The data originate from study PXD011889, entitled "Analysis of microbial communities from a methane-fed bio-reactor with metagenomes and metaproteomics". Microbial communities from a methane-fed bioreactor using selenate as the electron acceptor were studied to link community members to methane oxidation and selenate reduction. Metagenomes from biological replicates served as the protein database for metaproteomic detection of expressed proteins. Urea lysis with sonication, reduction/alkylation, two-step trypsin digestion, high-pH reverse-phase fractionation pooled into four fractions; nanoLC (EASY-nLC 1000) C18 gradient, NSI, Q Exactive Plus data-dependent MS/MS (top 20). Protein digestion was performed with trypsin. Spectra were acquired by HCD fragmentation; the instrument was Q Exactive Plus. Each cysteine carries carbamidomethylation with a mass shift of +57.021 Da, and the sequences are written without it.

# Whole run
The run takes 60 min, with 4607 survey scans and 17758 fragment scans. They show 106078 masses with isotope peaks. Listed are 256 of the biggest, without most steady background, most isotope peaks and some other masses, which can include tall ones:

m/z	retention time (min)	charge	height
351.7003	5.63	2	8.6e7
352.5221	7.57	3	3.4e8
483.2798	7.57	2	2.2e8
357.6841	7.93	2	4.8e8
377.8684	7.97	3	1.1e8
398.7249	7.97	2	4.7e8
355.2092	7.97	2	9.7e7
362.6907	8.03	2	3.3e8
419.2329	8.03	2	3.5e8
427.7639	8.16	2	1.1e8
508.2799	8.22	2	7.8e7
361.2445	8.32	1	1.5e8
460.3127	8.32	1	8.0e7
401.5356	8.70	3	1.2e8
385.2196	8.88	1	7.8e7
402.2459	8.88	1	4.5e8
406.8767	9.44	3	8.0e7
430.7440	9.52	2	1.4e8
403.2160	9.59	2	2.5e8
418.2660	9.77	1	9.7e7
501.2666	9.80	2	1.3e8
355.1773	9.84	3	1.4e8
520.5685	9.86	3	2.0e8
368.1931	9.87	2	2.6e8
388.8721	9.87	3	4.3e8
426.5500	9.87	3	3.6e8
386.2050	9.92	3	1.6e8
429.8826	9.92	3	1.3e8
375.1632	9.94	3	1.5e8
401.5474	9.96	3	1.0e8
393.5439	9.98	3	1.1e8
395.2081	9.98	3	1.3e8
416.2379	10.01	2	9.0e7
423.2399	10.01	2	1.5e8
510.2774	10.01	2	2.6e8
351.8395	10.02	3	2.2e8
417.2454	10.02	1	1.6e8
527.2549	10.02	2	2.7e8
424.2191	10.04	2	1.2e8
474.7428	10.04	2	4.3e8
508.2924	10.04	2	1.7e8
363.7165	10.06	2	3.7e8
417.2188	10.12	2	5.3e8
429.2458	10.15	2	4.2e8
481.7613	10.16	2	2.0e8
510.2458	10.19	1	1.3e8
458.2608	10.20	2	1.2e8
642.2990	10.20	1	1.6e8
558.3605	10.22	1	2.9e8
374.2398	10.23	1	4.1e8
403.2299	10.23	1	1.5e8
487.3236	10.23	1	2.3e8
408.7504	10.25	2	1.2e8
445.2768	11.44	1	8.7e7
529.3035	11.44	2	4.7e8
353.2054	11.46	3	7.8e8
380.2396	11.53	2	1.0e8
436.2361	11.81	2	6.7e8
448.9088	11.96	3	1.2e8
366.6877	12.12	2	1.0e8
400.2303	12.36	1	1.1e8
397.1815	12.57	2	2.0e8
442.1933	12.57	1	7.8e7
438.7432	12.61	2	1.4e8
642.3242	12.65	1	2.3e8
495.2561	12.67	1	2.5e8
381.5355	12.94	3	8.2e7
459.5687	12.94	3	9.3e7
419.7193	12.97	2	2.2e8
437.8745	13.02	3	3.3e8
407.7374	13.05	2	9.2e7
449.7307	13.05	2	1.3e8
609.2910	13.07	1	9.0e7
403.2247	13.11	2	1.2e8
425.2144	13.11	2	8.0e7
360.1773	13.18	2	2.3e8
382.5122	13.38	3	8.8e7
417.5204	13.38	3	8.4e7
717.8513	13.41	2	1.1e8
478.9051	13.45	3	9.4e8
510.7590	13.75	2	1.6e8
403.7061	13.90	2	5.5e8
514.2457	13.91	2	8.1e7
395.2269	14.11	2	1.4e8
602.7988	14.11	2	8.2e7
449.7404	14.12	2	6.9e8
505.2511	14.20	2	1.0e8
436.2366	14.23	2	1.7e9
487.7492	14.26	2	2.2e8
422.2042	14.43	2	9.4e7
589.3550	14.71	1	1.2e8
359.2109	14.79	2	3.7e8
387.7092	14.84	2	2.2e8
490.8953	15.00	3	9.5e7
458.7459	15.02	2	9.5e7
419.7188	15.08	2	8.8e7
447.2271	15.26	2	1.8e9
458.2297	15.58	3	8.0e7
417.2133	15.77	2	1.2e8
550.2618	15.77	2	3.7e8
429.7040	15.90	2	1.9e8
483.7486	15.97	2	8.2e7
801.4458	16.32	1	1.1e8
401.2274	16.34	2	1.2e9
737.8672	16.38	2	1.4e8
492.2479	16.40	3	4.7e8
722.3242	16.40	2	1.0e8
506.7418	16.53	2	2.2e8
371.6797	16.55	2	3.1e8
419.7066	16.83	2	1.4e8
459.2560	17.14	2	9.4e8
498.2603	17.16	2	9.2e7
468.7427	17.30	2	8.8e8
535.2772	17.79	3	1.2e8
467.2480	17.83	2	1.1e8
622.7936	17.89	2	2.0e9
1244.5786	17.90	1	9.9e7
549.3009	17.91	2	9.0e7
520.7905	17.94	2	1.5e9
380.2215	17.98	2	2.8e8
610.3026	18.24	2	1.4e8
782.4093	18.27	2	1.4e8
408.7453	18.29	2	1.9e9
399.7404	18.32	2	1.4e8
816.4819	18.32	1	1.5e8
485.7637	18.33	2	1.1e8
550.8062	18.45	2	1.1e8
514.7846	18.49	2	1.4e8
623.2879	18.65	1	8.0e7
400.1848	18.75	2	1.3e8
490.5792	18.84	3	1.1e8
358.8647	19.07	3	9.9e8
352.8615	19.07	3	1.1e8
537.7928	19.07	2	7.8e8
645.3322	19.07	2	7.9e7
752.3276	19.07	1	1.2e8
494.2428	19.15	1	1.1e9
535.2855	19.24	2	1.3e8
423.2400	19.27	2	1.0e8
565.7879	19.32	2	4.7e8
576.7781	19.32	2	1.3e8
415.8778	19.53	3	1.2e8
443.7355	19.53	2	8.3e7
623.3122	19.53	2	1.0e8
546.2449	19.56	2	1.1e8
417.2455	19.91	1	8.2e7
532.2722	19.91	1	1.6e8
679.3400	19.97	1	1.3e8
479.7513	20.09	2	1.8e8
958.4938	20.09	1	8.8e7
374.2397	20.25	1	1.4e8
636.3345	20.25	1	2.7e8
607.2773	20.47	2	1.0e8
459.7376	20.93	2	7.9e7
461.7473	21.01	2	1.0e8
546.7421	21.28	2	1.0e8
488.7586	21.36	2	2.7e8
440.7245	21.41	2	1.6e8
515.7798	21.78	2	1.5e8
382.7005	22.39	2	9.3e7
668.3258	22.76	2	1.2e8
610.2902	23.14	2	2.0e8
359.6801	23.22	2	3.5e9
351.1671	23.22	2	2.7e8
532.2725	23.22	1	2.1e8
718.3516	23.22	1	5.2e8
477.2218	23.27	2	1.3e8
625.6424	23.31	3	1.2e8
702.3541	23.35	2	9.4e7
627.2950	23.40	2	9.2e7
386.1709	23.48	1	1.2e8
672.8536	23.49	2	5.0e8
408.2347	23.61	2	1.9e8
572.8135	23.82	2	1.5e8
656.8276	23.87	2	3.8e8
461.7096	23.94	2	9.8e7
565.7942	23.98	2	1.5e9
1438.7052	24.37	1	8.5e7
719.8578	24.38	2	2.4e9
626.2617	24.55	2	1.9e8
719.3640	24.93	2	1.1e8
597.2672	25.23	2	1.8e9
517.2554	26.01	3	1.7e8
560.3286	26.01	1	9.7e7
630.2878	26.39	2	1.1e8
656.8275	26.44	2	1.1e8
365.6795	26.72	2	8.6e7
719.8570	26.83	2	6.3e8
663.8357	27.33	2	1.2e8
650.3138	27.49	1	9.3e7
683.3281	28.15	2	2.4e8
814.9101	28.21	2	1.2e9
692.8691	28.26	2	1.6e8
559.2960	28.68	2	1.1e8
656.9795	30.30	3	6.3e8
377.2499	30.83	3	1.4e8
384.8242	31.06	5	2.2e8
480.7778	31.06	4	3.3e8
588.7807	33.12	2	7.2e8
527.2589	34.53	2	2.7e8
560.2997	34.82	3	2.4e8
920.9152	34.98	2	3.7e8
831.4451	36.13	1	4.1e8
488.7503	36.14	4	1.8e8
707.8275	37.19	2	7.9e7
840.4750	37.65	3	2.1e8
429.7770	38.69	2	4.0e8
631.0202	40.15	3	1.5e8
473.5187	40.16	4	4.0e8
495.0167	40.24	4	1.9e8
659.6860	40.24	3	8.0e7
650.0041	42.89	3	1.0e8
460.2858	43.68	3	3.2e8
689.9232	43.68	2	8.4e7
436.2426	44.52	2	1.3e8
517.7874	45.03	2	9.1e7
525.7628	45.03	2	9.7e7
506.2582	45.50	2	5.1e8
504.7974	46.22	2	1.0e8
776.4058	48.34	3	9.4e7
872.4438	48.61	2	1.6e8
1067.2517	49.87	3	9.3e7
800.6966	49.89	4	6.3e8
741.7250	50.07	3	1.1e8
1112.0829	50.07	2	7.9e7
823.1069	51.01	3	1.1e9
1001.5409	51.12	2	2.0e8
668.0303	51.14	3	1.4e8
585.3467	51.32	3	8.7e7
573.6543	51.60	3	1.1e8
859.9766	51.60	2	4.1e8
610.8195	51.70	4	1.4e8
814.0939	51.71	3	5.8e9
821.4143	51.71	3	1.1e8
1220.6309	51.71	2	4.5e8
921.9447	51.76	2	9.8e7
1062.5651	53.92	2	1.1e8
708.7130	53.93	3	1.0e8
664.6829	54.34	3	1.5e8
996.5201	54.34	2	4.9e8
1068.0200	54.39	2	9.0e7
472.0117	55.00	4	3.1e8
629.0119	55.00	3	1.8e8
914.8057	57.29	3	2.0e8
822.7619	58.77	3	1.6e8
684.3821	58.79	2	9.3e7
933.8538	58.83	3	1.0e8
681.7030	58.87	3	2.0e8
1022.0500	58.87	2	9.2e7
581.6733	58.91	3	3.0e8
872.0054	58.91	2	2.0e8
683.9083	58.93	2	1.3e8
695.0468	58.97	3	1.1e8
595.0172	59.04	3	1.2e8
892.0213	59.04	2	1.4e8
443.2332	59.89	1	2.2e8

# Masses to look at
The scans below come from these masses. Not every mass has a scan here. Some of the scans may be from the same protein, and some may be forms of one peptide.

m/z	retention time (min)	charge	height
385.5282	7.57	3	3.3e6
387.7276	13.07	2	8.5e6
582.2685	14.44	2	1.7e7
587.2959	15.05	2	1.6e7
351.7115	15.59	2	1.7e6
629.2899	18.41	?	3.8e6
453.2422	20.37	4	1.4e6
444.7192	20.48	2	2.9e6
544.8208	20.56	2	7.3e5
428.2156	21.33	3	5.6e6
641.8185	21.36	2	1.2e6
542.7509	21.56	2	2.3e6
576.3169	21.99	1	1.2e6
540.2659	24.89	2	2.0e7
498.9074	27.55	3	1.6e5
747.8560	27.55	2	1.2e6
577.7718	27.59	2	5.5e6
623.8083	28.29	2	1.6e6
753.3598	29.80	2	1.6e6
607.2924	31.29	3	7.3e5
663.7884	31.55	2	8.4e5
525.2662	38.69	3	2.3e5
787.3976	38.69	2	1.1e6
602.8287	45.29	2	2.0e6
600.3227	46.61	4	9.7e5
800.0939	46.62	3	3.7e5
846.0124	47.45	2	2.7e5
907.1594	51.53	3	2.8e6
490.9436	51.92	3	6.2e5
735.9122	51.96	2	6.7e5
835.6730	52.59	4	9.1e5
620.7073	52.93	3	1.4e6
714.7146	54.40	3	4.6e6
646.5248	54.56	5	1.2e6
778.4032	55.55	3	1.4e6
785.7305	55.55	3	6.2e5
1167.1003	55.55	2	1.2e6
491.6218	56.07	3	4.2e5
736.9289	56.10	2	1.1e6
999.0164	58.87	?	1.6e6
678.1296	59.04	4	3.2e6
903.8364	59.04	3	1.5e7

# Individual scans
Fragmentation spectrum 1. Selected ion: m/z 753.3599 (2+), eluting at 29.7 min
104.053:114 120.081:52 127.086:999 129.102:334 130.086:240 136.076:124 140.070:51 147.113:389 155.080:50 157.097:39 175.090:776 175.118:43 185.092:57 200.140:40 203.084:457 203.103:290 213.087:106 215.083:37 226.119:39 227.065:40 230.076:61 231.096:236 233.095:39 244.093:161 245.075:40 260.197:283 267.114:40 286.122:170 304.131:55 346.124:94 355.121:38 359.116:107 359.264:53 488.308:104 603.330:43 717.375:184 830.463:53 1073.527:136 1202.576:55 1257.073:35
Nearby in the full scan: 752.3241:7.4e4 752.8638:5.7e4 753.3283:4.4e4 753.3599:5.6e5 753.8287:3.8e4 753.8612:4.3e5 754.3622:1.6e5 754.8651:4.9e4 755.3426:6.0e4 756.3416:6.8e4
Peaks accounted for: 147.113 y1 | 260.197 y2 | 359.264 y3 | 488.308 y4 | 603.330 y5 | 717.375 y6 | 830.463 y7 | 1073.527 y9 | 1202.576 y10 | 203.084 b2 | 304.131 b3 | 129.102 y1-H2O | 130.086 y1-NH3 | 286.122 b3-H2O | 175.090 a2 | 203.103 TE-CO internal | 213.087 TE-H2O internal | 215.083 MT-H2O internal | 227.065 ED-H2O internal | 230.076 ND internal | 231.096 TE internal | 233.095 MT internal | 244.093 DQ internal | 245.075 ED internal | 346.124 TED internal | 359.116 NDE internal | 104.053 immonium M
Assignment: AMTEDQLNDEVLK (confidence 0.99)
From: Large ribosomal subunit protein uL29 (rpmC, A0A3G8M694, Methylocystis rosea)

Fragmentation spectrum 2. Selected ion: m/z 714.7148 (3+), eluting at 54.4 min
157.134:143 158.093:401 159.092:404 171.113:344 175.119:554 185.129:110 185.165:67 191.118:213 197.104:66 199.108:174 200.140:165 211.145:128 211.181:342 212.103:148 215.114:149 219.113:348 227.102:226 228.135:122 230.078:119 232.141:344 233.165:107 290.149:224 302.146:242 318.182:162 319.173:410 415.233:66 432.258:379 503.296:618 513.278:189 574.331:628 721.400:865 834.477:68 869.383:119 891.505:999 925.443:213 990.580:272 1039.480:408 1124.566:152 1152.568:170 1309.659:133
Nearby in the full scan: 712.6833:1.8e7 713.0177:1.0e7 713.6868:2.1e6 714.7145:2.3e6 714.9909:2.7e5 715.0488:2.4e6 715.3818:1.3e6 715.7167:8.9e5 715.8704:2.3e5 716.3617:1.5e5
Peaks accounted for: 175.119 y1 | 232.141 y2 | 319.173 y3 | 432.258 y4 | 503.296 y5 | 574.331 y6 | 721.400 y7 | 834.477 y8 | 891.505 y9 | 990.580 y10 | 171.113 b2 | 513.278 b5 | 925.443 b9 | 1039.480 b10 | 1152.568 b11 | 158.093 y1-NH3 | 215.114 y2-NH3 | 302.146 y3-NH3 | 415.233 y4-NH3 | 1124.566 a11 | 157.134 AL-CO internal | 185.129 AL internal | 191.118 FA-CO internal | 199.108 PE-CO internal | 200.140 NL-CO internal | 219.113 FA internal | 227.102 PE internal | 228.135 NL internal | 230.078 DN internal | 290.149 FAA internal | 318.182 GIF internal
Assignment: GLEGRPEADNLVGIFAALSGR (confidence 0.99)
From: Tryptophan--tRNA ligase (trpS, A0A9W6LRD7, Methylocystis echinoides)

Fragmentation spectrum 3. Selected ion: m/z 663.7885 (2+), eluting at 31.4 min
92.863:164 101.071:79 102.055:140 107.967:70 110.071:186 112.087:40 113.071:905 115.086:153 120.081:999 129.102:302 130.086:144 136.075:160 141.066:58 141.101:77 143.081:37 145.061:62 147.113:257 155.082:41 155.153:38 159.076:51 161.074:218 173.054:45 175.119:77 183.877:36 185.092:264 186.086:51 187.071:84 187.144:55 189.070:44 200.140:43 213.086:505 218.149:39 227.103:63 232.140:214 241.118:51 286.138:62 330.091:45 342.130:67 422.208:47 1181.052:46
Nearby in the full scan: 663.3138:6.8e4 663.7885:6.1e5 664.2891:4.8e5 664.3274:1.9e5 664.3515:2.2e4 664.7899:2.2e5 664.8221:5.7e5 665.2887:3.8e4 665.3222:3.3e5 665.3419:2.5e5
Peaks accounted for: none
Assignment: unknown

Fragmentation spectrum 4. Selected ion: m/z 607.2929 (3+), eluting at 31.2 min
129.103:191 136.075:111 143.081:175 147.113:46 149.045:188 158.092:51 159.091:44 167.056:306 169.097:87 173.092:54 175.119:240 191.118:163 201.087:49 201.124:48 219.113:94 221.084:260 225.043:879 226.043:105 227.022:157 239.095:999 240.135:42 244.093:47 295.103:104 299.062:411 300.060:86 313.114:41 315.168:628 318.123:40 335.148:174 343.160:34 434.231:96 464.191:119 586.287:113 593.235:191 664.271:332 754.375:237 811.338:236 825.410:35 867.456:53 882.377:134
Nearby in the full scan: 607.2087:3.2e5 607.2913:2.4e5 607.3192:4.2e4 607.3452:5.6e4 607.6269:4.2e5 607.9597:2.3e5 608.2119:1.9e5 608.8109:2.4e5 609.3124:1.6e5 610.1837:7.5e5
Peaks accounted for: 175.119 y1 | 335.148 y2 | 464.191 y3 | 593.235 y4 | 664.271 y5 | 811.338 y6 | 882.377 y7 | 143.081 b2 | 343.160 b4 | 586.287 b6 | 754.375 b8 | 867.456 b9 | 434.231 b9++ | 158.092 y1-NH3 | 318.123 y2-NH3 | 315.168 a4
Assignment: AAAEKDPALAAFAEECR (confidence 0.99)
From: a variant or close relative of Leucine--tRNA ligase (leuS, A0A9W6LT46, Methylocystis echinoides)

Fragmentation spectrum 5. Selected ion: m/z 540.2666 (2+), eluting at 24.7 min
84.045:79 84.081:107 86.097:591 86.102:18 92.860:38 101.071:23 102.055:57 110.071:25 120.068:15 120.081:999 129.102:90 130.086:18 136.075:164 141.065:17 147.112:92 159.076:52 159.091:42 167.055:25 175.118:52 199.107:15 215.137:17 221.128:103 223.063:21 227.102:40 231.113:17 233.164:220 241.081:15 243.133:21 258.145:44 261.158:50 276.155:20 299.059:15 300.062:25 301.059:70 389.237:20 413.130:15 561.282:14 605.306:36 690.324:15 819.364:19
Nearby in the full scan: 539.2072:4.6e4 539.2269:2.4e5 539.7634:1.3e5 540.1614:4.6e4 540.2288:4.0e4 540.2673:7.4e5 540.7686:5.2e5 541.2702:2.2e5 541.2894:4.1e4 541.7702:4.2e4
Peaks accounted for: 147.112 y1 | 276.155 y2 | 389.237 y3 | 561.282 y5 | 690.324 y6 | 819.364 y7 | 261.158 b2 | 129.102 y1-H2O | 130.086 y1-NH3 | 258.145 y2-H2O | 233.164 a2 | 215.137 LE-CO internal | 243.133 LE internal | 84.045 immonium E-H2O | 84.081 immonium K-NH3 | 86.097 immonium L/I | 102.055 immonium E | 120.081 immonium F
Assignment: FLEEGDIEK (confidence 0.99)
From: a variant or close relative of Metalloprotease (F7D13_11960, A0ABX6EIW4, Methylocystis rosea)

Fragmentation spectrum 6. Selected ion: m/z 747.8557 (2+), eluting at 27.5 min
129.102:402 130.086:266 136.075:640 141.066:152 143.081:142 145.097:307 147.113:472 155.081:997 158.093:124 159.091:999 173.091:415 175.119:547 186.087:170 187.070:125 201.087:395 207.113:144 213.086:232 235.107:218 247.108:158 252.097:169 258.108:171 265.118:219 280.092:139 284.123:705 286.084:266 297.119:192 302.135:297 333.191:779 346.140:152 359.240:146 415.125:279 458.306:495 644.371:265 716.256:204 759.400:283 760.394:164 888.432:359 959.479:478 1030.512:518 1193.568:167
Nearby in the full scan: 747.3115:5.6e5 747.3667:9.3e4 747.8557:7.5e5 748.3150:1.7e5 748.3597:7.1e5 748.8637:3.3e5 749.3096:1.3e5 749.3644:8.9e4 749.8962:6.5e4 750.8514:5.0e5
Peaks accounted for: 175.119 y1 | 359.240 y3 | 458.306 y4 | 644.371 y6 | 759.400 y7 | 888.432 y8 | 959.479 y9 | 1030.512 y10 | 1193.568 y11 | 173.091 b2 | 302.135 b3 | 158.093 y1-NH3 | 155.081 b2-H2O | 284.123 b3-H2O | 145.097 a2 | 143.081 AA internal | 187.070 DA internal | 201.087 AE internal | 207.113 YA-CO internal | 235.107 YA internal | 136.075 immonium Y
Assignment: ATEYAAEDADVALR (confidence 0.99)
From: DNA polymerase I (polA, A0A9W6GRP7, Methylocystis echinoides)

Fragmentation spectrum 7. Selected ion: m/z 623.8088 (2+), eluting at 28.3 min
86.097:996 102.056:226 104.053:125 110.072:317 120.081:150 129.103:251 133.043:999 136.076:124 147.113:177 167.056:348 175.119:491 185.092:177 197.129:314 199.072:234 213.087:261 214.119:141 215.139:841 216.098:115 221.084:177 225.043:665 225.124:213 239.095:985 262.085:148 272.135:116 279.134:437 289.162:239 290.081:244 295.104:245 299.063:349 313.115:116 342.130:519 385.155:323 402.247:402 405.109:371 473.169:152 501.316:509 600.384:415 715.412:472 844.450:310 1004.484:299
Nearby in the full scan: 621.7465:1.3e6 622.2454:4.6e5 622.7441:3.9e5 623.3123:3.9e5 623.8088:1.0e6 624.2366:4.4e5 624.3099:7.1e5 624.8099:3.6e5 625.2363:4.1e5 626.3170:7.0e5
Peaks accounted for: 175.119 y1 | 289.162 y2 | 402.247 y3 | 501.316 y4 | 600.384 y5 | 715.412 y6 | 844.450 y7 | 1004.484 y8 | 272.135 y2-NH3 | 225.124 b2-H2O | 385.155 b3-H2O | 102.056 a1 | 215.139 a2 | 262.085 CE-CO internal | 290.081 CE internal | 405.109 CED internal | 86.097 immonium L/I | 133.043 immonium C(cam)
Assignment: ELCEDVVLNR (confidence 0.99)
From: Methionine synthase (metH, A0A9W6GR65, Methylocystis echinoides)

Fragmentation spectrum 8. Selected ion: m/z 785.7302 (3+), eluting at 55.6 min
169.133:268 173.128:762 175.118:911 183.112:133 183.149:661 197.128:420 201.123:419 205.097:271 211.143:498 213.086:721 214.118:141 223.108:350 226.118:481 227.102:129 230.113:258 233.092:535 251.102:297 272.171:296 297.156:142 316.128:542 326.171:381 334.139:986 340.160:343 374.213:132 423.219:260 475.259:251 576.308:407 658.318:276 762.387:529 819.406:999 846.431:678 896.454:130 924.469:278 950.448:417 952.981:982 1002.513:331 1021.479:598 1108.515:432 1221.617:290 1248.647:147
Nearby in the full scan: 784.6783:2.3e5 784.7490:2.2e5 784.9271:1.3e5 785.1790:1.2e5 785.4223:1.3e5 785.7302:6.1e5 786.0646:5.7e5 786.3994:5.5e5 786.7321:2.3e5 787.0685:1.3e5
Peaks accounted for: 175.118 y1 | 374.213 y3 | 475.259 y4 | 576.308 y5 | 762.387 y6 | 819.406 y7 | 950.448 y8 | 1021.479 y9 | 846.431 y15++ | 924.469 y17++ | 952.981 y18++ | 1002.513 y19++ | 251.102 b2 | 1108.515 b11 | 1221.617 b12 | 233.092 b2-H2O | 334.139 b3-H2O | 223.108 a2 | 169.133 VP-CO internal | 173.128 TV-CO internal | 183.112 TV-H2O internal | 183.149 PL-CO internal | 197.128 VP internal | 201.123 TV internal | 211.143 PL internal | 214.118 VGG internal | 230.113 TQ internal
Assignment: YSTVGGVPLPDLIAMGWTTQAR with a sodium ion in place of a proton (+21.982 Da); the site is not settled (confidence 0.90)
From: Malate dehydrogenase (mdh, A0A9W6GSR8, Methylocystis echinoides)

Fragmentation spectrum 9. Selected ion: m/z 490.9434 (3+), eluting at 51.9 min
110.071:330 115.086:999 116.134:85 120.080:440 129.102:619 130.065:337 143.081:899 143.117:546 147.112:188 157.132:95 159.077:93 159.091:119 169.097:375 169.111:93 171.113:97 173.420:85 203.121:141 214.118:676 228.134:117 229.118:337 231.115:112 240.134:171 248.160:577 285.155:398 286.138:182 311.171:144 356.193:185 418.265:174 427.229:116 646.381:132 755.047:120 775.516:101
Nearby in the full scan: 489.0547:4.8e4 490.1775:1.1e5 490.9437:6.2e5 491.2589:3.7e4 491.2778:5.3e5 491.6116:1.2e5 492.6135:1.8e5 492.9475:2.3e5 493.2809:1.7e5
Peaks accounted for: 147.112 y1 | 248.160 y2 | 418.265 y4 | 646.381 y6 | 143.081 b2 | 214.118 b3 | 285.155 b4 | 356.193 b5 | 427.229 b6 | 129.102 y1-H2O | 115.086 a2 | 143.117 AV-CO internal | 171.113 AV internal | 229.118 ID internal | 286.138 DAV internal
Assignment: AAAAAAIDAVIDGITK (confidence 0.99)
From: HU family DNA-binding protein (EHO51_09865, A0A3G8M744, Methylocystis rosea)

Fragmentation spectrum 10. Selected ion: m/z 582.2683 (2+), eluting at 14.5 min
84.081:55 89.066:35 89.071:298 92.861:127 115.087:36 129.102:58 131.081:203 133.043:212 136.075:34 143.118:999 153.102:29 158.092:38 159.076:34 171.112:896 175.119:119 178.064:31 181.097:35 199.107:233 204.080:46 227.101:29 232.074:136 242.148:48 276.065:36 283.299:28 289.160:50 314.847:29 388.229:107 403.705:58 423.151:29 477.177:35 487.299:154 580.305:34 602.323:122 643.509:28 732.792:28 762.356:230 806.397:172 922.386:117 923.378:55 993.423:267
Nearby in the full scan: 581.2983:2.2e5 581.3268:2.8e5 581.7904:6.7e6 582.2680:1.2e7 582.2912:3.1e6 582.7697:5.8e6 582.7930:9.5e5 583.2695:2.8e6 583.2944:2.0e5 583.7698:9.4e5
Peaks accounted for: 175.119 y1 | 289.160 y2 | 388.229 y3 | 487.299 y4 | 602.323 y5 | 762.356 y6 | 922.386 y7 | 993.423 y8 | 171.112 b2 | 242.148 b3 | 158.092 y1-NH3 | 153.102 b2-H2O | 143.118 a2 | 204.080 AC-CO internal | 232.074 AC internal | 276.065 CD internal | 133.043 immonium C(cam)
Assignment: AVACCDVVNR (confidence 0.75)

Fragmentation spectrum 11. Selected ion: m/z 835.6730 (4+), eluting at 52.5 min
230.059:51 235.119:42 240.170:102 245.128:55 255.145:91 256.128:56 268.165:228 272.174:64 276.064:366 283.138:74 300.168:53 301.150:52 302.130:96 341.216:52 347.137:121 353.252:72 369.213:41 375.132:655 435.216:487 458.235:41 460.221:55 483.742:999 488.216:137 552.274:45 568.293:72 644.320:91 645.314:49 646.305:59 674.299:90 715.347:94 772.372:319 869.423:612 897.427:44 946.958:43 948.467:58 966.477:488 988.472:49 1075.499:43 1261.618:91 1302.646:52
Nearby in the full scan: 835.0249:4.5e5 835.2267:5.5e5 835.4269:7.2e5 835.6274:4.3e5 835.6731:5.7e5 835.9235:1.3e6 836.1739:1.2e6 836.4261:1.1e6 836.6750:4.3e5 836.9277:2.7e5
Peaks accounted for: 302.130 y3 | 458.235 y4 | 644.320 y5 | 715.347 y6 | 772.372 y7 | 869.423 y8 | 435.216 y8++ | 966.477 y9 | 483.742 y9++ | 276.064 b2 | 375.132 b3 | 488.216 b4 | 674.299 b5 | 897.427 b15++ | 946.958 b16++ | 948.467 y9-H2O | 988.472 b17-H2O++ | 347.137 a3 | 460.221 a4 | 256.128 TPG internal | 268.165 PGL internal | 272.174 LW-CO internal | 300.168 LW internal | 369.213 TPGL internal
Assignment: CDVLWAQLDALHHAYVTPGLIPPGAWRPGE (confidence 0.90)
From: Pyrroloquinoline-quinone synthase (pqqC, A0ABX6EKJ2, Methylocystis rosea)

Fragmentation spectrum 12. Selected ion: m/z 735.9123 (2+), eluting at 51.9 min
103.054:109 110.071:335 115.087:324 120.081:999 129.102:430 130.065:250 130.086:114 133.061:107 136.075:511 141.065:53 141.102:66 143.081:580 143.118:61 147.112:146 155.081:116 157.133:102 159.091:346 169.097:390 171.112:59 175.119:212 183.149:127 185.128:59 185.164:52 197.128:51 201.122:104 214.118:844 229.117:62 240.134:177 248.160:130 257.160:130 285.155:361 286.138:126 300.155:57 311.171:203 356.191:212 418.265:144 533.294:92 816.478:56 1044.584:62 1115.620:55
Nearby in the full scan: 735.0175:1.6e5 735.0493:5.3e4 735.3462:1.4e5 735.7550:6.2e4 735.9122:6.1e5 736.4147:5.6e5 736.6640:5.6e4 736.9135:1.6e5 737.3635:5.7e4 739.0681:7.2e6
Same neutral mass as scan 9, at another charge and at about the same time. Recurring here: that scan's b2, b3, b4, b5, y1, y2 and y4.
Peaks accounted for: 147.112 y1 | 248.160 y2 | 418.265 y4 | 533.294 y5 | 816.478 y8 | 1044.584 y10 | 1115.620 y11 | 143.081 b2 | 214.118 b3 | 285.155 b4 | 356.191 b5 | 129.102 y1-H2O | 130.086 y1-NH3 | 115.087 a2 | 257.160 a4 | 286.138 DAV internal | 300.155 AID internal
Assignment: AAAAAAIDAVIDGITK (confidence 0.99)
From: HU family DNA-binding protein (EHO51_09865, A0A3G8M744, Methylocystis rosea)

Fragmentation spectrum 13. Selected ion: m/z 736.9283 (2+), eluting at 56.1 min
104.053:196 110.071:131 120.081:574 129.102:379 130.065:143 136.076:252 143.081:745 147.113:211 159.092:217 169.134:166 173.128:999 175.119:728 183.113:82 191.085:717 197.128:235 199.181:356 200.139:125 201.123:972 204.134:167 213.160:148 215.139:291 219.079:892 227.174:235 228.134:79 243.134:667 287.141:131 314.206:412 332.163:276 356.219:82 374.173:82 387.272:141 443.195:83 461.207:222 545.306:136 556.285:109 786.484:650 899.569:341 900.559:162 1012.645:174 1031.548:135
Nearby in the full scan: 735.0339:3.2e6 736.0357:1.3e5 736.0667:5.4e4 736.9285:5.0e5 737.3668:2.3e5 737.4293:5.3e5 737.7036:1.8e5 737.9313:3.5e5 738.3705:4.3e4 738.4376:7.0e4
Peaks accounted for: 175.119 y1 | 387.272 y3 | 786.484 y7 | 899.569 y8 | 1012.645 y9 | 219.079 b2 | 332.163 b3 | 461.207 b4 | 443.195 b4-H2O | 556.285 b5-H2O | 191.085 a2 | 356.219 LEL internal | 104.053 immonium M
Assignment: AM[Oxidation]LELIGQTLLVR (confidence 0.99)
From: DUF155 domain-containing protein (LMG27198_19570, A0A9W6GU48, Methylocystis echinoides)

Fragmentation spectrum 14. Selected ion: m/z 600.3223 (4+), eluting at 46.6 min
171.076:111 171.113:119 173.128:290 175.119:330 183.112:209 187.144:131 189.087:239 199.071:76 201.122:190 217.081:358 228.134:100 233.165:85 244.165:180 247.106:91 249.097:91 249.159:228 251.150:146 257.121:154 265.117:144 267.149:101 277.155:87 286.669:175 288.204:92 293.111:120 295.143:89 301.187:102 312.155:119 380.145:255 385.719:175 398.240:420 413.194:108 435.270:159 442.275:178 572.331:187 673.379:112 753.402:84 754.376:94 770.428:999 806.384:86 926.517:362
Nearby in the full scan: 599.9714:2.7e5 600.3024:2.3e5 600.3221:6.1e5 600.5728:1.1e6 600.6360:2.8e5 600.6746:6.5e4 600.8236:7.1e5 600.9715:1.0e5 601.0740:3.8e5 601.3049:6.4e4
Peaks accounted for: 175.119 y1 | 288.204 y2 | 435.270 y3 | 572.331 y4 | 286.669 y4++ | 673.379 y5 | 770.428 y6 | 385.719 y6++ | 926.517 y8 | 201.122 b2 | 753.402 y6-NH3 | 183.112 b2-H2O | 312.155 b3-H2O | 173.128 a2 | 171.113 IG internal | 189.087 SE-CO internal | 199.071 SE-H2O internal | 217.081 SE internal | 228.134 LN internal | 249.159 YI-CO internal | 251.150 HL internal | 265.117 EY-CO internal | 277.155 YI internal | 293.111 EY internal | 380.145 SEY internal | 413.194 FQH internal
Assignment: ISEYIFQHLNNIGVPTHFIR (confidence 0.90)
From: Phosphoribosylaminoimidazole-succinocarboxamide synthase (purC1, A0A9W6GWJ3, Methylocystis echinoides)

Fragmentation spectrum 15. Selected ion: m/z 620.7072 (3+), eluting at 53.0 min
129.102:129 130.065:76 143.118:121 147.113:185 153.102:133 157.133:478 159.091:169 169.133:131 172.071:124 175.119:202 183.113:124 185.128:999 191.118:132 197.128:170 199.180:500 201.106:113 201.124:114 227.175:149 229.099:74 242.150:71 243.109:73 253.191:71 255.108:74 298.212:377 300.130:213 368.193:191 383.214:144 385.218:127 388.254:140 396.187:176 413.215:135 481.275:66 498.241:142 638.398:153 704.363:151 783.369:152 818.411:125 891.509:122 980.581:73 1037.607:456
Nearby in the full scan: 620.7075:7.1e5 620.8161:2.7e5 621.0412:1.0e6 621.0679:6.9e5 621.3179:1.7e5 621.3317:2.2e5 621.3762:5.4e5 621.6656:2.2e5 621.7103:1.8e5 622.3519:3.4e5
Peaks accounted for: 147.113 y1 | 388.254 y4 | 638.398 y6 | 980.581 y10 | 1037.607 y11 | 185.128 b2 | 298.212 b3 | 129.102 y1-H2O | 157.133 a2 | 242.150 IGA internal | 243.109 AGN internal | 300.130 GAGN internal
Assignment: IALIGAGNIGGTLAHLAGLK (confidence 0.90)
From: Malate dehydrogenase (mdh, A0A9W6GSR8, Methylocystis echinoides)

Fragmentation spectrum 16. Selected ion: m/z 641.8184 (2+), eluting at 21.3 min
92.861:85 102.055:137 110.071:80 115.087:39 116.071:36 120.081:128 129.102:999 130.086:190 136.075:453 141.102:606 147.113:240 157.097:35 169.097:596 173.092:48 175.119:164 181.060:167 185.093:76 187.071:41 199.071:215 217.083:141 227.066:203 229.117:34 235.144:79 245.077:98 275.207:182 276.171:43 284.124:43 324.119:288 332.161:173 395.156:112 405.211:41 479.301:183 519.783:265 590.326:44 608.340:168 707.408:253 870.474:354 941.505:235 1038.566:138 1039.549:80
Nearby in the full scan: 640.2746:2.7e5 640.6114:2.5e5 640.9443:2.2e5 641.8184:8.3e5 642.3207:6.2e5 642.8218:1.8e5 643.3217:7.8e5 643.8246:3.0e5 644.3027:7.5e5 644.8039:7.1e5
Peaks accounted for: 147.113 y1 | 275.207 y2 | 479.301 y4 | 608.340 y5 | 707.408 y6 | 870.474 y7 | 941.505 y8 | 1038.566 y9 | 519.783 y9++ | 245.077 b2 | 129.102 y1-H2O | 130.086 y1-NH3 | 590.326 y5-H2O | 227.066 b2-H2O | 324.119 b3-H2O | 395.156 b4-H2O | 102.055 a1 | 217.083 a2 | 141.102 PA-CO internal | 169.097 PA internal | 187.071 EG internal | 229.117 VE internal | 276.171 FK internal | 284.124 DPA internal | 332.161 PAY internal | 120.081 immonium F | 136.075 immonium Y
Assignment: EDPAYVEGFKK (confidence 0.99)
From: C-type cytochrome (F7D13_15310, A0ABX6EN27, Methylocystis rosea)

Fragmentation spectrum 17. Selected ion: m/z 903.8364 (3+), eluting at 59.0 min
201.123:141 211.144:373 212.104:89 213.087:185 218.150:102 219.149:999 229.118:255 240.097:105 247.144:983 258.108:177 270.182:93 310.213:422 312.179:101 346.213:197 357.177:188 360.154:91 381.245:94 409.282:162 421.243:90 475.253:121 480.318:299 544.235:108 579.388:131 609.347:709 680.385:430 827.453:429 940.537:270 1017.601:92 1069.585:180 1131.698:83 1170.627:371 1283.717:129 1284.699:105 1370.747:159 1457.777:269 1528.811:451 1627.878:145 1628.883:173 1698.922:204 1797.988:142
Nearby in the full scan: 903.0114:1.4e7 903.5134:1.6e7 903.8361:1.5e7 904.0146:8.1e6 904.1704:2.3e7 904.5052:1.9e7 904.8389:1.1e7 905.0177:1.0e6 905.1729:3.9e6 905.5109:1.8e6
Peaks accounted for: 312.179 y2 | 609.347 y5 | 680.385 y6 | 827.453 y7 | 940.537 y8 | 1069.585 y9 | 1170.627 y10 | 1283.717 y11 | 1370.747 y12 | 1457.777 y13 | 1528.811 y14 | 1627.878 y15 | 1698.922 y16 | 1797.988 y17 | 247.144 b2 | 346.213 b3 | 475.253 b4 | 219.149 a2 | 201.123 SL internal | 211.144 PL internal | 229.118 VE internal | 240.097 EQ-H2O internal | 258.108 EQ internal | 270.182 VVA internal | 310.213 PLV internal | 357.177 VEQ internal | 409.282 PLVV internal | 480.318 PLVVA internal | 579.388 PLVVAV internal | 1628.883 y15 isotope
Assignment: FVVEQPLVVAVASSLTELFAPSIHR (confidence 0.99)
From: Pyrroloquinoline-quinone synthase (pqqC, A0ABX6EKJ2, Methylocystis rosea)

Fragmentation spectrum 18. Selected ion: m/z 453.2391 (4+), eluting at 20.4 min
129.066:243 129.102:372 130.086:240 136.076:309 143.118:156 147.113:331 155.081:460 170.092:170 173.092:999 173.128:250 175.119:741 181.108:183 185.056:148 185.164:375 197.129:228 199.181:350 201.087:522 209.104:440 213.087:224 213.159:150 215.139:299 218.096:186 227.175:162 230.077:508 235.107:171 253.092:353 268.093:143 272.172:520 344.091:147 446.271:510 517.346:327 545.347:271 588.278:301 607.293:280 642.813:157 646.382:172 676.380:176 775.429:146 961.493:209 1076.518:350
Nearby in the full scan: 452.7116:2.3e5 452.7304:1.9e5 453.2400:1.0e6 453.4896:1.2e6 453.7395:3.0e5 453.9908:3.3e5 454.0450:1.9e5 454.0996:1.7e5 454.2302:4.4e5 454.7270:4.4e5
Peaks accounted for: 147.113 y1 | 517.346 y4 | 646.382 y5 | 775.429 y6 | 961.493 y8 | 1076.518 y9 | 607.293 y10++ | 642.813 y11++ | 201.087 b2 | 129.102 y1-H2O | 130.086 y1-NH3 | 173.092 a2
Assignment: AEILVAHDADEETIRK (confidence 0.99)
From: Leucine--tRNA ligase (leuS, A0A9W6LT46, Methylocystis echinoides)

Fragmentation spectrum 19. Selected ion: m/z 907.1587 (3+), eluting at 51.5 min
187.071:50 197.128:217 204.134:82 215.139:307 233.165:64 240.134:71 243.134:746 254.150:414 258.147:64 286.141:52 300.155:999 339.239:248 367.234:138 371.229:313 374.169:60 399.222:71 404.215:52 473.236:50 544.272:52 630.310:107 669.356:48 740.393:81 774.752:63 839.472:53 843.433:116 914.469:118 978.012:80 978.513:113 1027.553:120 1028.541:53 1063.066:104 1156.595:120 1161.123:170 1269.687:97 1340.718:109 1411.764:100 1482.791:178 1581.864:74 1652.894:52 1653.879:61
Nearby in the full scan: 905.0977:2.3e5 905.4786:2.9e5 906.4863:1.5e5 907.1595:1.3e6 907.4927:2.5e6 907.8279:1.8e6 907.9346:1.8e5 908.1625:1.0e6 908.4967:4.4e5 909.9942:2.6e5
Peaks accounted for: none
Assignment: no confident match

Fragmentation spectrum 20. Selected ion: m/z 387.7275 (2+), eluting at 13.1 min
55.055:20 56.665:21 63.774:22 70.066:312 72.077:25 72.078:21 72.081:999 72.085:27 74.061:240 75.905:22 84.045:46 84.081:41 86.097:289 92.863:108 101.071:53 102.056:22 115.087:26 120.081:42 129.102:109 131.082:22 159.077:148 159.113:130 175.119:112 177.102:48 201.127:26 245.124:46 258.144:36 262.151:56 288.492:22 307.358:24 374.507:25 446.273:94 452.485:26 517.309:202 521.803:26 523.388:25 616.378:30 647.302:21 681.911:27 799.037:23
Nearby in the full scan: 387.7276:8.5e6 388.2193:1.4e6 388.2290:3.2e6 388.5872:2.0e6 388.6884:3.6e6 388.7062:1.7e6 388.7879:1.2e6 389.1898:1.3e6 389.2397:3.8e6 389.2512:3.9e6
Peaks accounted for: 175.119 y1 | 262.151 y2 | 446.273 y4 | 517.309 y5 | 616.378 y6 | 159.077 b2 | 258.144 b3 | 245.124 y2-NH3 | 74.061 a1 | 131.082 a2 | 72.081 immonium V | 86.097 immonium L/I
Assignment: TGVAAISR (confidence 0.98)
From: Acetolactate synthase small subunit (ilvH, A0A9W6GQV3, Methylocystis echinoides)

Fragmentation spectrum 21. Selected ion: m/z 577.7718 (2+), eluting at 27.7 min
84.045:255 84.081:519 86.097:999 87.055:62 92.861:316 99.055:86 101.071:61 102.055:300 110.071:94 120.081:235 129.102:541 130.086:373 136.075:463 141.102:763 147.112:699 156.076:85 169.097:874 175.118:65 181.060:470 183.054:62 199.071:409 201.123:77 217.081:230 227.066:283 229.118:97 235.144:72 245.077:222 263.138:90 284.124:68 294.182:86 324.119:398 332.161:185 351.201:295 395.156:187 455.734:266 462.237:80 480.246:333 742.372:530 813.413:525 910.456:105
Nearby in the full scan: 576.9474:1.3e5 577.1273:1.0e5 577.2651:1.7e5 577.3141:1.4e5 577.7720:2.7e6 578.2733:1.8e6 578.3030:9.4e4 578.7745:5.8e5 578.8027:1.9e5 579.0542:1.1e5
Against scan 16, the neutral mass is about 128.09 Da lighter. Recurring here: that scan's b2 and y1. Shifted by that mass: that scan's y4 to 351.201 (y3 here), y5 to 480.246 (y4 here), y7 to 742.372 (y6 here), y8 to 813.413 (y7 here), y9 to 910.456 (y8 here).
Peaks accounted for: 147.112 y1 | 294.182 y2 | 351.201 y3 | 480.246 y4 | 742.372 y6 | 813.413 y7 | 910.456 y8 | 455.734 y8++ | 245.077 b2 | 129.102 y1-H2O | 130.086 y1-NH3 | 462.237 y4-H2O | 227.066 b2-H2O | 324.119 b3-H2O | 395.156 b4-H2O | 102.055 a1 | 217.081 a2 | 141.102 PA-CO internal | 169.097 PA internal | 201.123 VE-CO internal | 229.118 VE internal | 235.144 YV-CO internal | 263.138 YV internal | 284.124 DPA internal | 332.161 PAY internal | 84.045 immonium E-H2O | 84.081 immonium K-NH3 | 120.081 immonium F | 136.075 immonium Y
Assignment: EDPAYVEGFK (confidence 0.99)
From: C-type cytochrome (F7D13_15310, A0ABX6EN27, Methylocystis rosea)

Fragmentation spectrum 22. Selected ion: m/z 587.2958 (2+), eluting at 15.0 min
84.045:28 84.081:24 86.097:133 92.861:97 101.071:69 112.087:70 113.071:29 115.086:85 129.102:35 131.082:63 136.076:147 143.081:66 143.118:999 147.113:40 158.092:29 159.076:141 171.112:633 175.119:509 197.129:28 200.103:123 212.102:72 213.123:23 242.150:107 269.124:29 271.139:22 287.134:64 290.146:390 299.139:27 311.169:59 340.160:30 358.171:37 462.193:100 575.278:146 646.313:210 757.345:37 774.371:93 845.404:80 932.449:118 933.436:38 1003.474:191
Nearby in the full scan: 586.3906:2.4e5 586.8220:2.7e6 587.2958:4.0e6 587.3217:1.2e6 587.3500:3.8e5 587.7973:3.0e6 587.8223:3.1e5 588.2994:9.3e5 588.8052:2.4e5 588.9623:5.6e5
Peaks accounted for: 175.119 y1 | 290.146 y2 | 462.193 y4 | 575.278 y5 | 646.313 y6 | 774.371 y7 | 845.404 y8 | 932.449 y9 | 1003.474 y10 | 171.112 b2 | 242.150 b3 | 158.092 y1-NH3 | 757.345 y7-NH3 | 311.169 b4-H2O | 143.118 a2 | 131.082 AS-CO internal | 159.076 AS internal | 200.103 AQ internal | 269.124 SAQ-H2O internal | 271.139 AQA internal | 287.134 SAQ internal | 358.171 ASAQ internal | 84.045 immonium Q-NH3 | 86.097 immonium L/I | 101.071 immonium Q | 112.087 immonium R-NH3
Assignment: AVASAQAIGDDR (confidence 0.99)
From: Metalloprotease (F7D13_11960, A0ABX6EIW4, Methylocystis rosea)

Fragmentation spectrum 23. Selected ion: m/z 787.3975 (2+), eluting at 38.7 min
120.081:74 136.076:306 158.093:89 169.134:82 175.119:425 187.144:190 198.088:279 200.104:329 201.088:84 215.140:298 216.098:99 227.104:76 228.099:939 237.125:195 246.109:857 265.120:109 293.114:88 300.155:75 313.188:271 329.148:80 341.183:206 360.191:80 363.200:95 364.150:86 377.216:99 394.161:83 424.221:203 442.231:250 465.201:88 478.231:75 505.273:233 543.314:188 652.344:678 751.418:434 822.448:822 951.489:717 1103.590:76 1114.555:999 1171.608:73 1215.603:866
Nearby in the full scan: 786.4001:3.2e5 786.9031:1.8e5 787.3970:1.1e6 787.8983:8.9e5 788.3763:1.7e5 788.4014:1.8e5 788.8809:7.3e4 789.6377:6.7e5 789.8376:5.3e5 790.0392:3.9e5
Peaks accounted for: 175.119 y1 | 377.216 y3 | 505.273 y4 | 652.344 y5 | 751.418 y6 | 822.448 y7 | 951.489 y8 | 1114.555 y9 | 1215.603 y10 | 246.109 b3 | 158.093 y1-NH3 | 360.191 y3-NH3 | 228.099 b3-H2O | 341.183 b4-H2O | 442.231 b5-H2O | 187.144 TL-CO internal | 201.088 EA internal | 215.140 TL internal | 237.125 TY-CO internal | 265.120 TY internal | 293.114 YE internal | 300.155 EAV internal | 364.150 YEA internal | 394.161 TYE internal | 465.201 TYEA internal | 478.231 FQTT internal | 120.081 immonium F | 136.076 immonium Y
Assignment: SGTLTYEAVFQTTR (confidence 0.99)
From: Succinate--CoA ligase [ADP-forming] subunit alpha (sucD, A0A9W6GRA2, Methylocystis echinoides)

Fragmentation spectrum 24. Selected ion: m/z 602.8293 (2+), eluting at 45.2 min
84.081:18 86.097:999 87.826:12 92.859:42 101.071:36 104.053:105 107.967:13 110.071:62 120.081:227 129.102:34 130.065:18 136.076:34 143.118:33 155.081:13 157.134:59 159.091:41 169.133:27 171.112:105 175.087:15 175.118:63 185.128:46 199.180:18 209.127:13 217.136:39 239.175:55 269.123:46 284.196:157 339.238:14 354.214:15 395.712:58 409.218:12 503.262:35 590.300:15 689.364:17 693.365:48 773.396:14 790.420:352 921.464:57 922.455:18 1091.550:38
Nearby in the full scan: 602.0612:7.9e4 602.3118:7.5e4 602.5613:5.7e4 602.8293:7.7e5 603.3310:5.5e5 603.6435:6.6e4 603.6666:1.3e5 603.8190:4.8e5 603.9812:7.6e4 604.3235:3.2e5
Peaks accounted for: 175.118 y1 | 409.218 y3 | 693.365 y6 | 790.420 y7 | 395.712 y7++ | 921.464 y8 | 1091.550 y10 | 171.112 b2 | 284.196 b3 | 773.396 y7-NH3 | 143.118 a2 | 155.081 PG internal | 269.123 PGN internal | 86.097 immonium L/I | 104.053 immonium M | 120.081 immonium F
Assignment: IGIMPGNIFSR (confidence 0.99)
From: Succinate--CoA ligase [ADP-forming] subunit alpha (sucD, A0A9W6GRA2, Methylocystis echinoides)

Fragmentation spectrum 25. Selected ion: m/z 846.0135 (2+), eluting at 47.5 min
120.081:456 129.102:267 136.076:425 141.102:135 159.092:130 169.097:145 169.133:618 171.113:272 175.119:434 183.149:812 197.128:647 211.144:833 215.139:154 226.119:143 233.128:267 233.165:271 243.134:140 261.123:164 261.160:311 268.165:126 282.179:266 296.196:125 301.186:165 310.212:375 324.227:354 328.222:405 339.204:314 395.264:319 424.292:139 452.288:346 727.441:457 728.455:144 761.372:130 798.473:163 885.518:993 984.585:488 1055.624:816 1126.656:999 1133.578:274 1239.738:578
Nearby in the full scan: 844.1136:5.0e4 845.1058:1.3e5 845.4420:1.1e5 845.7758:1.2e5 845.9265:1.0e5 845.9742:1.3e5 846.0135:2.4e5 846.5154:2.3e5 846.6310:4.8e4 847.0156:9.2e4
Peaks accounted for: 175.119 y1 | 727.441 y7 | 798.473 y8 | 885.518 y9 | 984.585 y10 | 1055.624 y11 | 1126.656 y12 | 1239.738 y13 | 171.113 b2 | 339.204 b4 | 452.288 b5 | 424.292 a5 | 141.102 AP-CO internal | 169.097 AP internal | 183.149 PI-CO internal | 211.144 PI internal | 226.119 GAP internal | 282.179 API internal | 324.227 PII internal | 395.264 APII internal
Assignment: IGAPIIAAVSAPTALAVR (confidence 0.50); LGAPIIAAVSAPTALAVR (confidence 0.50)
From: Sulfur carrier protein FdhD (fdhD, A0A9W6LR25, Methylocystis echinoides)

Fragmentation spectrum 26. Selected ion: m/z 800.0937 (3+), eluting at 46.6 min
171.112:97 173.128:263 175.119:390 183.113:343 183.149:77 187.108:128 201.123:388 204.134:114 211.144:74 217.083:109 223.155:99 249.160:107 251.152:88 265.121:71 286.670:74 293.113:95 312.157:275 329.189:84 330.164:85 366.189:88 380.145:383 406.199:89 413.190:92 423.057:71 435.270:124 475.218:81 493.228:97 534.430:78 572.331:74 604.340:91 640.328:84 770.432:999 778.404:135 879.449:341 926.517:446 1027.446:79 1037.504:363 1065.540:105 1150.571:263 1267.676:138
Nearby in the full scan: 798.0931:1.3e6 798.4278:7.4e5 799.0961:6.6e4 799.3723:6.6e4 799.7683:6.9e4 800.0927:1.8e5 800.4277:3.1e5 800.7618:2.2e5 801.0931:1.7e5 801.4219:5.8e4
The same neutral mass as scan 14, at another charge and at about the same time. Recurring here: scan 14's b2, y1, y3, y4, y4++, y6 and y8.
Peaks accounted for: 175.119 y1 | 435.270 y3 | 572.331 y4 | 286.670 y4++ | 770.432 y6 | 926.517 y8 | 1267.676 y11 | 201.123 b2 | 330.164 b3 | 493.228 b4 | 183.113 b2-H2O | 312.157 b3-H2O | 475.218 b4-H2O | 173.128 a2 | 171.112 IG internal | 217.083 SE internal | 223.155 HL-CO internal | 251.152 HL internal | 293.113 EY internal | 380.145 SEY internal | 406.199 EYI internal | 413.190 FQH internal
Assignment: ISEYIFQHLNNIGVPTHFIR (confidence 0.90)
From: Phosphoribosylaminoimidazole-succinocarboxamide synthase (purC1, A0A9W6GWJ3, Methylocystis echinoides)

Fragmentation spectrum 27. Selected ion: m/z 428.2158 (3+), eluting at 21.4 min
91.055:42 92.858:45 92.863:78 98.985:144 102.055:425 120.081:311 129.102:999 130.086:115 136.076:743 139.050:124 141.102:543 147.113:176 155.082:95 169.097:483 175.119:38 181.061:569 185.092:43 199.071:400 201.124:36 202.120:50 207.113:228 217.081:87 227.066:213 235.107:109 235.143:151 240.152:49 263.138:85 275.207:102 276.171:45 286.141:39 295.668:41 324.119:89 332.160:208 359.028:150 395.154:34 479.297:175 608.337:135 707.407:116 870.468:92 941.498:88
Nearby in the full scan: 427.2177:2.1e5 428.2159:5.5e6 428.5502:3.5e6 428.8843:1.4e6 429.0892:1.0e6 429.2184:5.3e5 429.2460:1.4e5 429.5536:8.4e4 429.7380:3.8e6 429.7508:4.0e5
The same neutral mass as scan 16, at another charge and at about the same time. The peaks in common include that scan's y1, y2, y4, y5, y6, y7 and y8.
Peaks accounted for: 147.113 y1 | 275.207 y2 | 479.297 y4 | 240.152 y4++ | 608.337 y5 | 707.407 y6 | 870.468 y7 | 941.498 y8 | 129.102 y1-H2O | 130.086 y1-NH3 | 295.668 y5-H2O++ | 227.066 b2-H2O | 324.119 b3-H2O | 395.154 b4-H2O | 102.055 a1 | 217.081 a2 | 286.141 VEG internal | 332.160 PAY internal | 120.081 immonium F | 136.076 immonium Y
Assignment: EDPAYVEGFKK (confidence 0.99)
From: C-type cytochrome (F7D13_15310, A0ABX6EN27, Methylocystis rosea)

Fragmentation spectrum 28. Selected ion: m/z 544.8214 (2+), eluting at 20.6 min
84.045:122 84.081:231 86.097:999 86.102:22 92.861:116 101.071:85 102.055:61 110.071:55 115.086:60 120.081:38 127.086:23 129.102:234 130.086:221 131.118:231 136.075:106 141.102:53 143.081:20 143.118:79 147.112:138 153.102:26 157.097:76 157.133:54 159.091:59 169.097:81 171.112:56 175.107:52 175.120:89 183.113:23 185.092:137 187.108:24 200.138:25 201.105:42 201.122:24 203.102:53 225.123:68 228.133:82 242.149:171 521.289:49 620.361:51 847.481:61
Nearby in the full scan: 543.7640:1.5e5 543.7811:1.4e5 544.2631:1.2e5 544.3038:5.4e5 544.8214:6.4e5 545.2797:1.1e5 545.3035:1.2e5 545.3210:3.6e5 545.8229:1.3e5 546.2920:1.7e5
Peaks accounted for: 147.112 y1 | 521.289 y5 | 620.361 y6 | 847.481 y8 | 242.149 b2 | 129.102 y1-H2O | 130.086 y1-NH3 | 225.123 b2-NH3 | 169.097 SV-H2O internal | 183.113 VT-H2O internal | 187.108 SV internal | 200.138 QV-CO internal | 201.122 VT internal | 228.133 QV internal | 84.045 immonium Q-NH3 | 84.081 immonium K-NH3 | 86.097 immonium L/I | 101.071 immonium Q
Assignment: LQVQVTSSVK (confidence 0.90)
From: Cold shock domain-containing protein (EHO51_06875, A0A3G8M434, Methylocystis rosea)

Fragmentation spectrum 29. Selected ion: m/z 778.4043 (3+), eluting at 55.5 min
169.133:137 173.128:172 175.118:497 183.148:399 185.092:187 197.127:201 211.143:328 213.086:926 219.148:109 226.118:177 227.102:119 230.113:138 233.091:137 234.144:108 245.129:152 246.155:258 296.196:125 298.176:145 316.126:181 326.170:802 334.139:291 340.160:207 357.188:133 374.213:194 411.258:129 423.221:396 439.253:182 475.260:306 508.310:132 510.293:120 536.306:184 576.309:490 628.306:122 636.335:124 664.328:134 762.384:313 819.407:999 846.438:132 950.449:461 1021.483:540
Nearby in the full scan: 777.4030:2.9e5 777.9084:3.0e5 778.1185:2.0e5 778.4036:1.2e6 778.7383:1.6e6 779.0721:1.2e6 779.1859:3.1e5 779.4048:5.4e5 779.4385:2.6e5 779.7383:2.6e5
Against scan 8, this peptide measures about 21.98 Da lighter. Recurring here: that scan's y1, y3, y4, y5, y6, y7, y8 and y9.
Peaks accounted for: 175.118 y1 | 246.155 y2 | 374.213 y3 | 475.260 y4 | 576.309 y5 | 762.384 y6 | 819.407 y7 | 950.449 y8 | 1021.483 y9 | 664.328 b7 | 357.188 y3-NH3 | 233.091 b2-H2O | 334.139 b3-H2O | 636.335 a7 | 169.133 VP-CO internal | 183.148 PL-CO internal | 185.092 PD-CO internal | 197.127 VP internal | 211.143 PL internal | 213.086 PD internal | 230.113 TQ internal | 326.170 LPD internal | 423.221 PLPD internal | 439.253 LPDL internal | 510.293 PDLIA internal | 536.306 PLPDL internal
Assignment: YSTVGGVPLPDLIAMGWTTQAR (confidence 0.90)
From: Malate dehydrogenase (mdh, A0A9W6GSR8, Methylocystis echinoides)

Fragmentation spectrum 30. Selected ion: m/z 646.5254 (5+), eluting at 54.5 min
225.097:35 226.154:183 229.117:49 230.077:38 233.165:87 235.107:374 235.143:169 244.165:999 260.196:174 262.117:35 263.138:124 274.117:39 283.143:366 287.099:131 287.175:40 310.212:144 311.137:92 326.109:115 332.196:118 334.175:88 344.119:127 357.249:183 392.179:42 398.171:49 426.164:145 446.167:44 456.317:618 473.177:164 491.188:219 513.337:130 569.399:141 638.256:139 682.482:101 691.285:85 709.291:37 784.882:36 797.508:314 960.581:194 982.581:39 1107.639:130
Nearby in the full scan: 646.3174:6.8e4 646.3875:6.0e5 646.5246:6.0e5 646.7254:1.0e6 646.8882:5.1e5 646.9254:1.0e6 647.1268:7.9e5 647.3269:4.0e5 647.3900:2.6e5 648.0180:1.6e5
Peaks accounted for: 244.165 y2 | 357.249 y3 | 262.117 b3 | 491.188 b6 | 638.256 b7 | 709.291 b8 | 226.154 y2-H2O | 473.177 b6-H2O | 691.285 b8-H2O | 230.077 GGD internal | 287.099 GGGD internal | 334.175 AYV internal | 398.171 YAY internal
Assignment: FGGGGDFAYAYVISHEMGHHVQN[Deamidated]LLGILPK (confidence 0.30); FGGGGDFAYAYVISHEMGHHVQNLLGILPK as its M+1 isotope (confidence 0.20); FGGGGDFAYAYVISHEMGHHVQ[Deamidated]NLLGILPK (confidence 0.10)
From: Metalloprotease (F7D13_11960, A0ABX6EIW4, Methylocystis rosea), if the peptide is right

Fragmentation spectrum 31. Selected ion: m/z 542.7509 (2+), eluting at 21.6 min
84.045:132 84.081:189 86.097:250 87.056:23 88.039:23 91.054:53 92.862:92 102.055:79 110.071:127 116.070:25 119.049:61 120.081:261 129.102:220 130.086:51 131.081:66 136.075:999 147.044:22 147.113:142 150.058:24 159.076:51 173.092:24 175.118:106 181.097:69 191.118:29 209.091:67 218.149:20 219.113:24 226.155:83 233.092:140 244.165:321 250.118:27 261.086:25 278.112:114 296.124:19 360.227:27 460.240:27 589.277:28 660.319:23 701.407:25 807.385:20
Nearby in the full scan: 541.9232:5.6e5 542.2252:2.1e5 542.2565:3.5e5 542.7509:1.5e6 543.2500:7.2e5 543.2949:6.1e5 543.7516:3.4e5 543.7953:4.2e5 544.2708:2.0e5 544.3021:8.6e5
Peaks accounted for: 147.113 y1 | 244.165 y2 | 460.240 y4 | 589.277 y5 | 660.319 y6 | 807.385 y7 | 278.112 b2 | 129.102 y1-H2O | 130.086 y1-NH3 | 226.155 y2-H2O | 261.086 b2-NH3 | 250.118 a2 | 191.118 FA-CO internal | 219.113 FA internal | 84.045 immonium E-H2O | 84.081 immonium K-NH3 | 87.056 immonium N | 102.055 immonium E | 120.081 immonium F | 136.075 immonium Y
Assignment: YNFAESEPK (confidence 0.99)
From: Leucine--tRNA ligase (leuS, A0A9W6LT46, Methylocystis echinoides)

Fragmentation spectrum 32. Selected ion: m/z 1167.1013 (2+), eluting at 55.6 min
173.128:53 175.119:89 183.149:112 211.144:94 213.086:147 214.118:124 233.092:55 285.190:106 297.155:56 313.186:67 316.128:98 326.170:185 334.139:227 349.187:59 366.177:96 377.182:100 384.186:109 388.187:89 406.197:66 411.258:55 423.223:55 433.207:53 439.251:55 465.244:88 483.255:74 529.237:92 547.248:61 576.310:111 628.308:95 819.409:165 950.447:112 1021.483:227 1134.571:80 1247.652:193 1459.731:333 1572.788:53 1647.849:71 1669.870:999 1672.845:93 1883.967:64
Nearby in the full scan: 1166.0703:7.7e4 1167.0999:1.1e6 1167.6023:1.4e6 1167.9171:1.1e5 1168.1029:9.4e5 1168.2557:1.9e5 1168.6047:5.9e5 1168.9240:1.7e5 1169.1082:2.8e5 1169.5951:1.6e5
The same neutral mass as scan 29, in a different charge state and at about the same time. The peaks in common include that scan's y1, y5, y7, y8 and y9.
Peaks accounted for: 175.119 y1 | 576.310 y5 | 819.409 y7 | 950.447 y8 | 1021.483 y9 | 1134.571 y10 | 1247.652 y11 | 1459.731 y13 | 1669.870 y15 | 233.092 b2-H2O | 334.139 b3-H2O | 433.207 b4-H2O | 547.248 b6-H2O | 183.149 PL-CO internal | 211.144 PL internal | 213.086 PD internal | 214.118 VGG internal | 313.186 VGGV internal | 326.170 LPD internal | 423.223 PLPD internal | 439.251 LPDL internal
Assignment: YSTVGGVPLPDLIAMGWTTQAR (confidence 0.90)
From: Malate dehydrogenase (mdh, A0A9W6GSR8, Methylocystis echinoides)

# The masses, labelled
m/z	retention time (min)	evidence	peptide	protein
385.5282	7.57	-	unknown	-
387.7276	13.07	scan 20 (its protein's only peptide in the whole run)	TGVAAISR	ilvH (rests on one peptide)
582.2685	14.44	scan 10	AVACCDVVNR (uncertain)	-
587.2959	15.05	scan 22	AVASAQAIGDDR	Metalloprotease (A0ABX6EIW4)
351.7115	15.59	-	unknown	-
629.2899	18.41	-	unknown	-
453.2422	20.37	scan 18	AEILVAHDADEETIRK	leuS
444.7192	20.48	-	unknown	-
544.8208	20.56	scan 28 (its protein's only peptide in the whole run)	LQVQVTSSVK	Cold shock domain-containing protein (A0A3G8M434) (rests on one peptide)
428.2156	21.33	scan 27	EDPAYVEGFKK	C-type cytochrome (A0ABX6EN27)
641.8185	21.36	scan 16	EDPAYVEGFKK	C-type cytochrome (A0ABX6EN27)
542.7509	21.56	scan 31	YNFAESEPK	leuS
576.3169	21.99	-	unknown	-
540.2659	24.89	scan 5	FLEEGDIEK	a variant or close relative of Metalloprotease (A0ABX6EIW4)
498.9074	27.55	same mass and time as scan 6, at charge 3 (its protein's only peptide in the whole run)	ATEYAAEDADVALR	polA (rests on one peptide)
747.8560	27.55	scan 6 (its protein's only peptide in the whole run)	ATEYAAEDADVALR	polA (rests on one peptide)
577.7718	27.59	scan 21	EDPAYVEGFK	C-type cytochrome (A0ABX6EN27)
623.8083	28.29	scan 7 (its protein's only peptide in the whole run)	ELCEDVVLNR	metH (rests on one peptide)
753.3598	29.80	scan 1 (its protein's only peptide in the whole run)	AMTEDQLNDEVLK	rpmC (rests on one peptide)
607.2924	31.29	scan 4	AAAEKDPALAAFAEECR	a variant or close relative of leuS
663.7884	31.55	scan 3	unknown	-
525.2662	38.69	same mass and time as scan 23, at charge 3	SGTLTYEAVFQTTR	sucD
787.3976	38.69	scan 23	SGTLTYEAVFQTTR	sucD
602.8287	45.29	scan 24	IGIMPGNIFSR	sucD
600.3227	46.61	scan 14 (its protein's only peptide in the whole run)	ISEYIFQHLNNIGVPTHFIR	purC1 (rests on one peptide)
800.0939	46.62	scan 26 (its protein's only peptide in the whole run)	ISEYIFQHLNNIGVPTHFIR	purC1 (rests on one peptide)
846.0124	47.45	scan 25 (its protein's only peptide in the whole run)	IGAPIIAAVSAPTALAVR (I or L uncertain)	fdhD (rests on one peptide)
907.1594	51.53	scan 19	unknown	-
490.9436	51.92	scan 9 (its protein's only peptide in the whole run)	AAAAAAIDAVIDGITK	HU family DNA-binding protein (A0A3G8M744) (rests on one peptide)
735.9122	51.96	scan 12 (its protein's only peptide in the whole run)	AAAAAAIDAVIDGITK	HU family DNA-binding protein (A0A3G8M744) (rests on one peptide)
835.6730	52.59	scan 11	CDVLWAQLDALHHAYVTPGLIPPGAWRPGE	pqqC
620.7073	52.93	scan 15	IALIGAGNIGGTLAHLAGLK	mdh
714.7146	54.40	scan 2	GLEGRPEADNLVGIFAALSGR	trpS
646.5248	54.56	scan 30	FGGGGDFAYAYVISHEMGHHVQN[Deamidated]LLGILPK (only a guess)	Metalloprotease (A0ABX6EIW4), if the peptide is right
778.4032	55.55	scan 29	YSTVGGVPLPDLIAMGWTTQAR	mdh
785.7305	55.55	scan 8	YSTVGGVPLPDLIAMGWTTQAR with a sodium ion in place of a proton (+21.982 Da) (unlocalised)	mdh
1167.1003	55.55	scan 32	YSTVGGVPLPDLIAMGWTTQAR	mdh
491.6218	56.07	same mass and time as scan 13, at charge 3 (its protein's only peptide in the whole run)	AM[Oxidation]LELIGQTLLVR	DUF155 domain-containing protein (A0A9W6GU48) (rests on one peptide)
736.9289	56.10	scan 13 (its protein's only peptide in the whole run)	AM[Oxidation]LELIGQTLLVR	DUF155 domain-containing protein (A0A9W6GU48) (rests on one peptide)
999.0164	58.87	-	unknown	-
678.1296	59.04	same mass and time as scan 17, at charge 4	FVVEQPLVVAVASSLTELFAPSIHR	pqqC
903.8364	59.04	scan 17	FVVEQPLVVAVASSLTELFAPSIHR	pqqC

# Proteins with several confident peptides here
- Scans 4, 18 and 31: 3 peptides of Leucine--tRNA ligase (leuS, A0A9W6LT46, Methylocystis echinoides) or of its close relatives.
- Scans 5 and 22: 2 peptides of Metalloprotease (F7D13_11960, A0ABX6EIW4, Methylocystis rosea) or of its close relatives. Scan 30 may belong here too.
- Scans 8, 15, 29 and 32: 2 peptides of Malate dehydrogenase (mdh, A0A9W6GSR8, Methylocystis echinoides). These scans cover residues 6-25 and 186-207 of its 320 residues.
- Scans 11 and 17: 2 peptides of Pyrroloquinoline-quinone synthase (pqqC, A0ABX6EKJ2, Methylocystis rosea). These scans cover residues 140-164 and 224-253 of its 256 residues.
- Scans 16, 21 and 27: 2 peptides of C-type cytochrome (F7D13_15310, A0ABX6EN27, Methylocystis rosea). These scans cover residues 152-162 of its 382 residues.
- Scans 23 and 24: 2 peptides of Succinate--CoA ligase [ADP-forming] subunit alpha (sucD, A0A9W6GRA2, Methylocystis echinoides). These scans cover residues 135-145 and 154-167 of its 294 residues.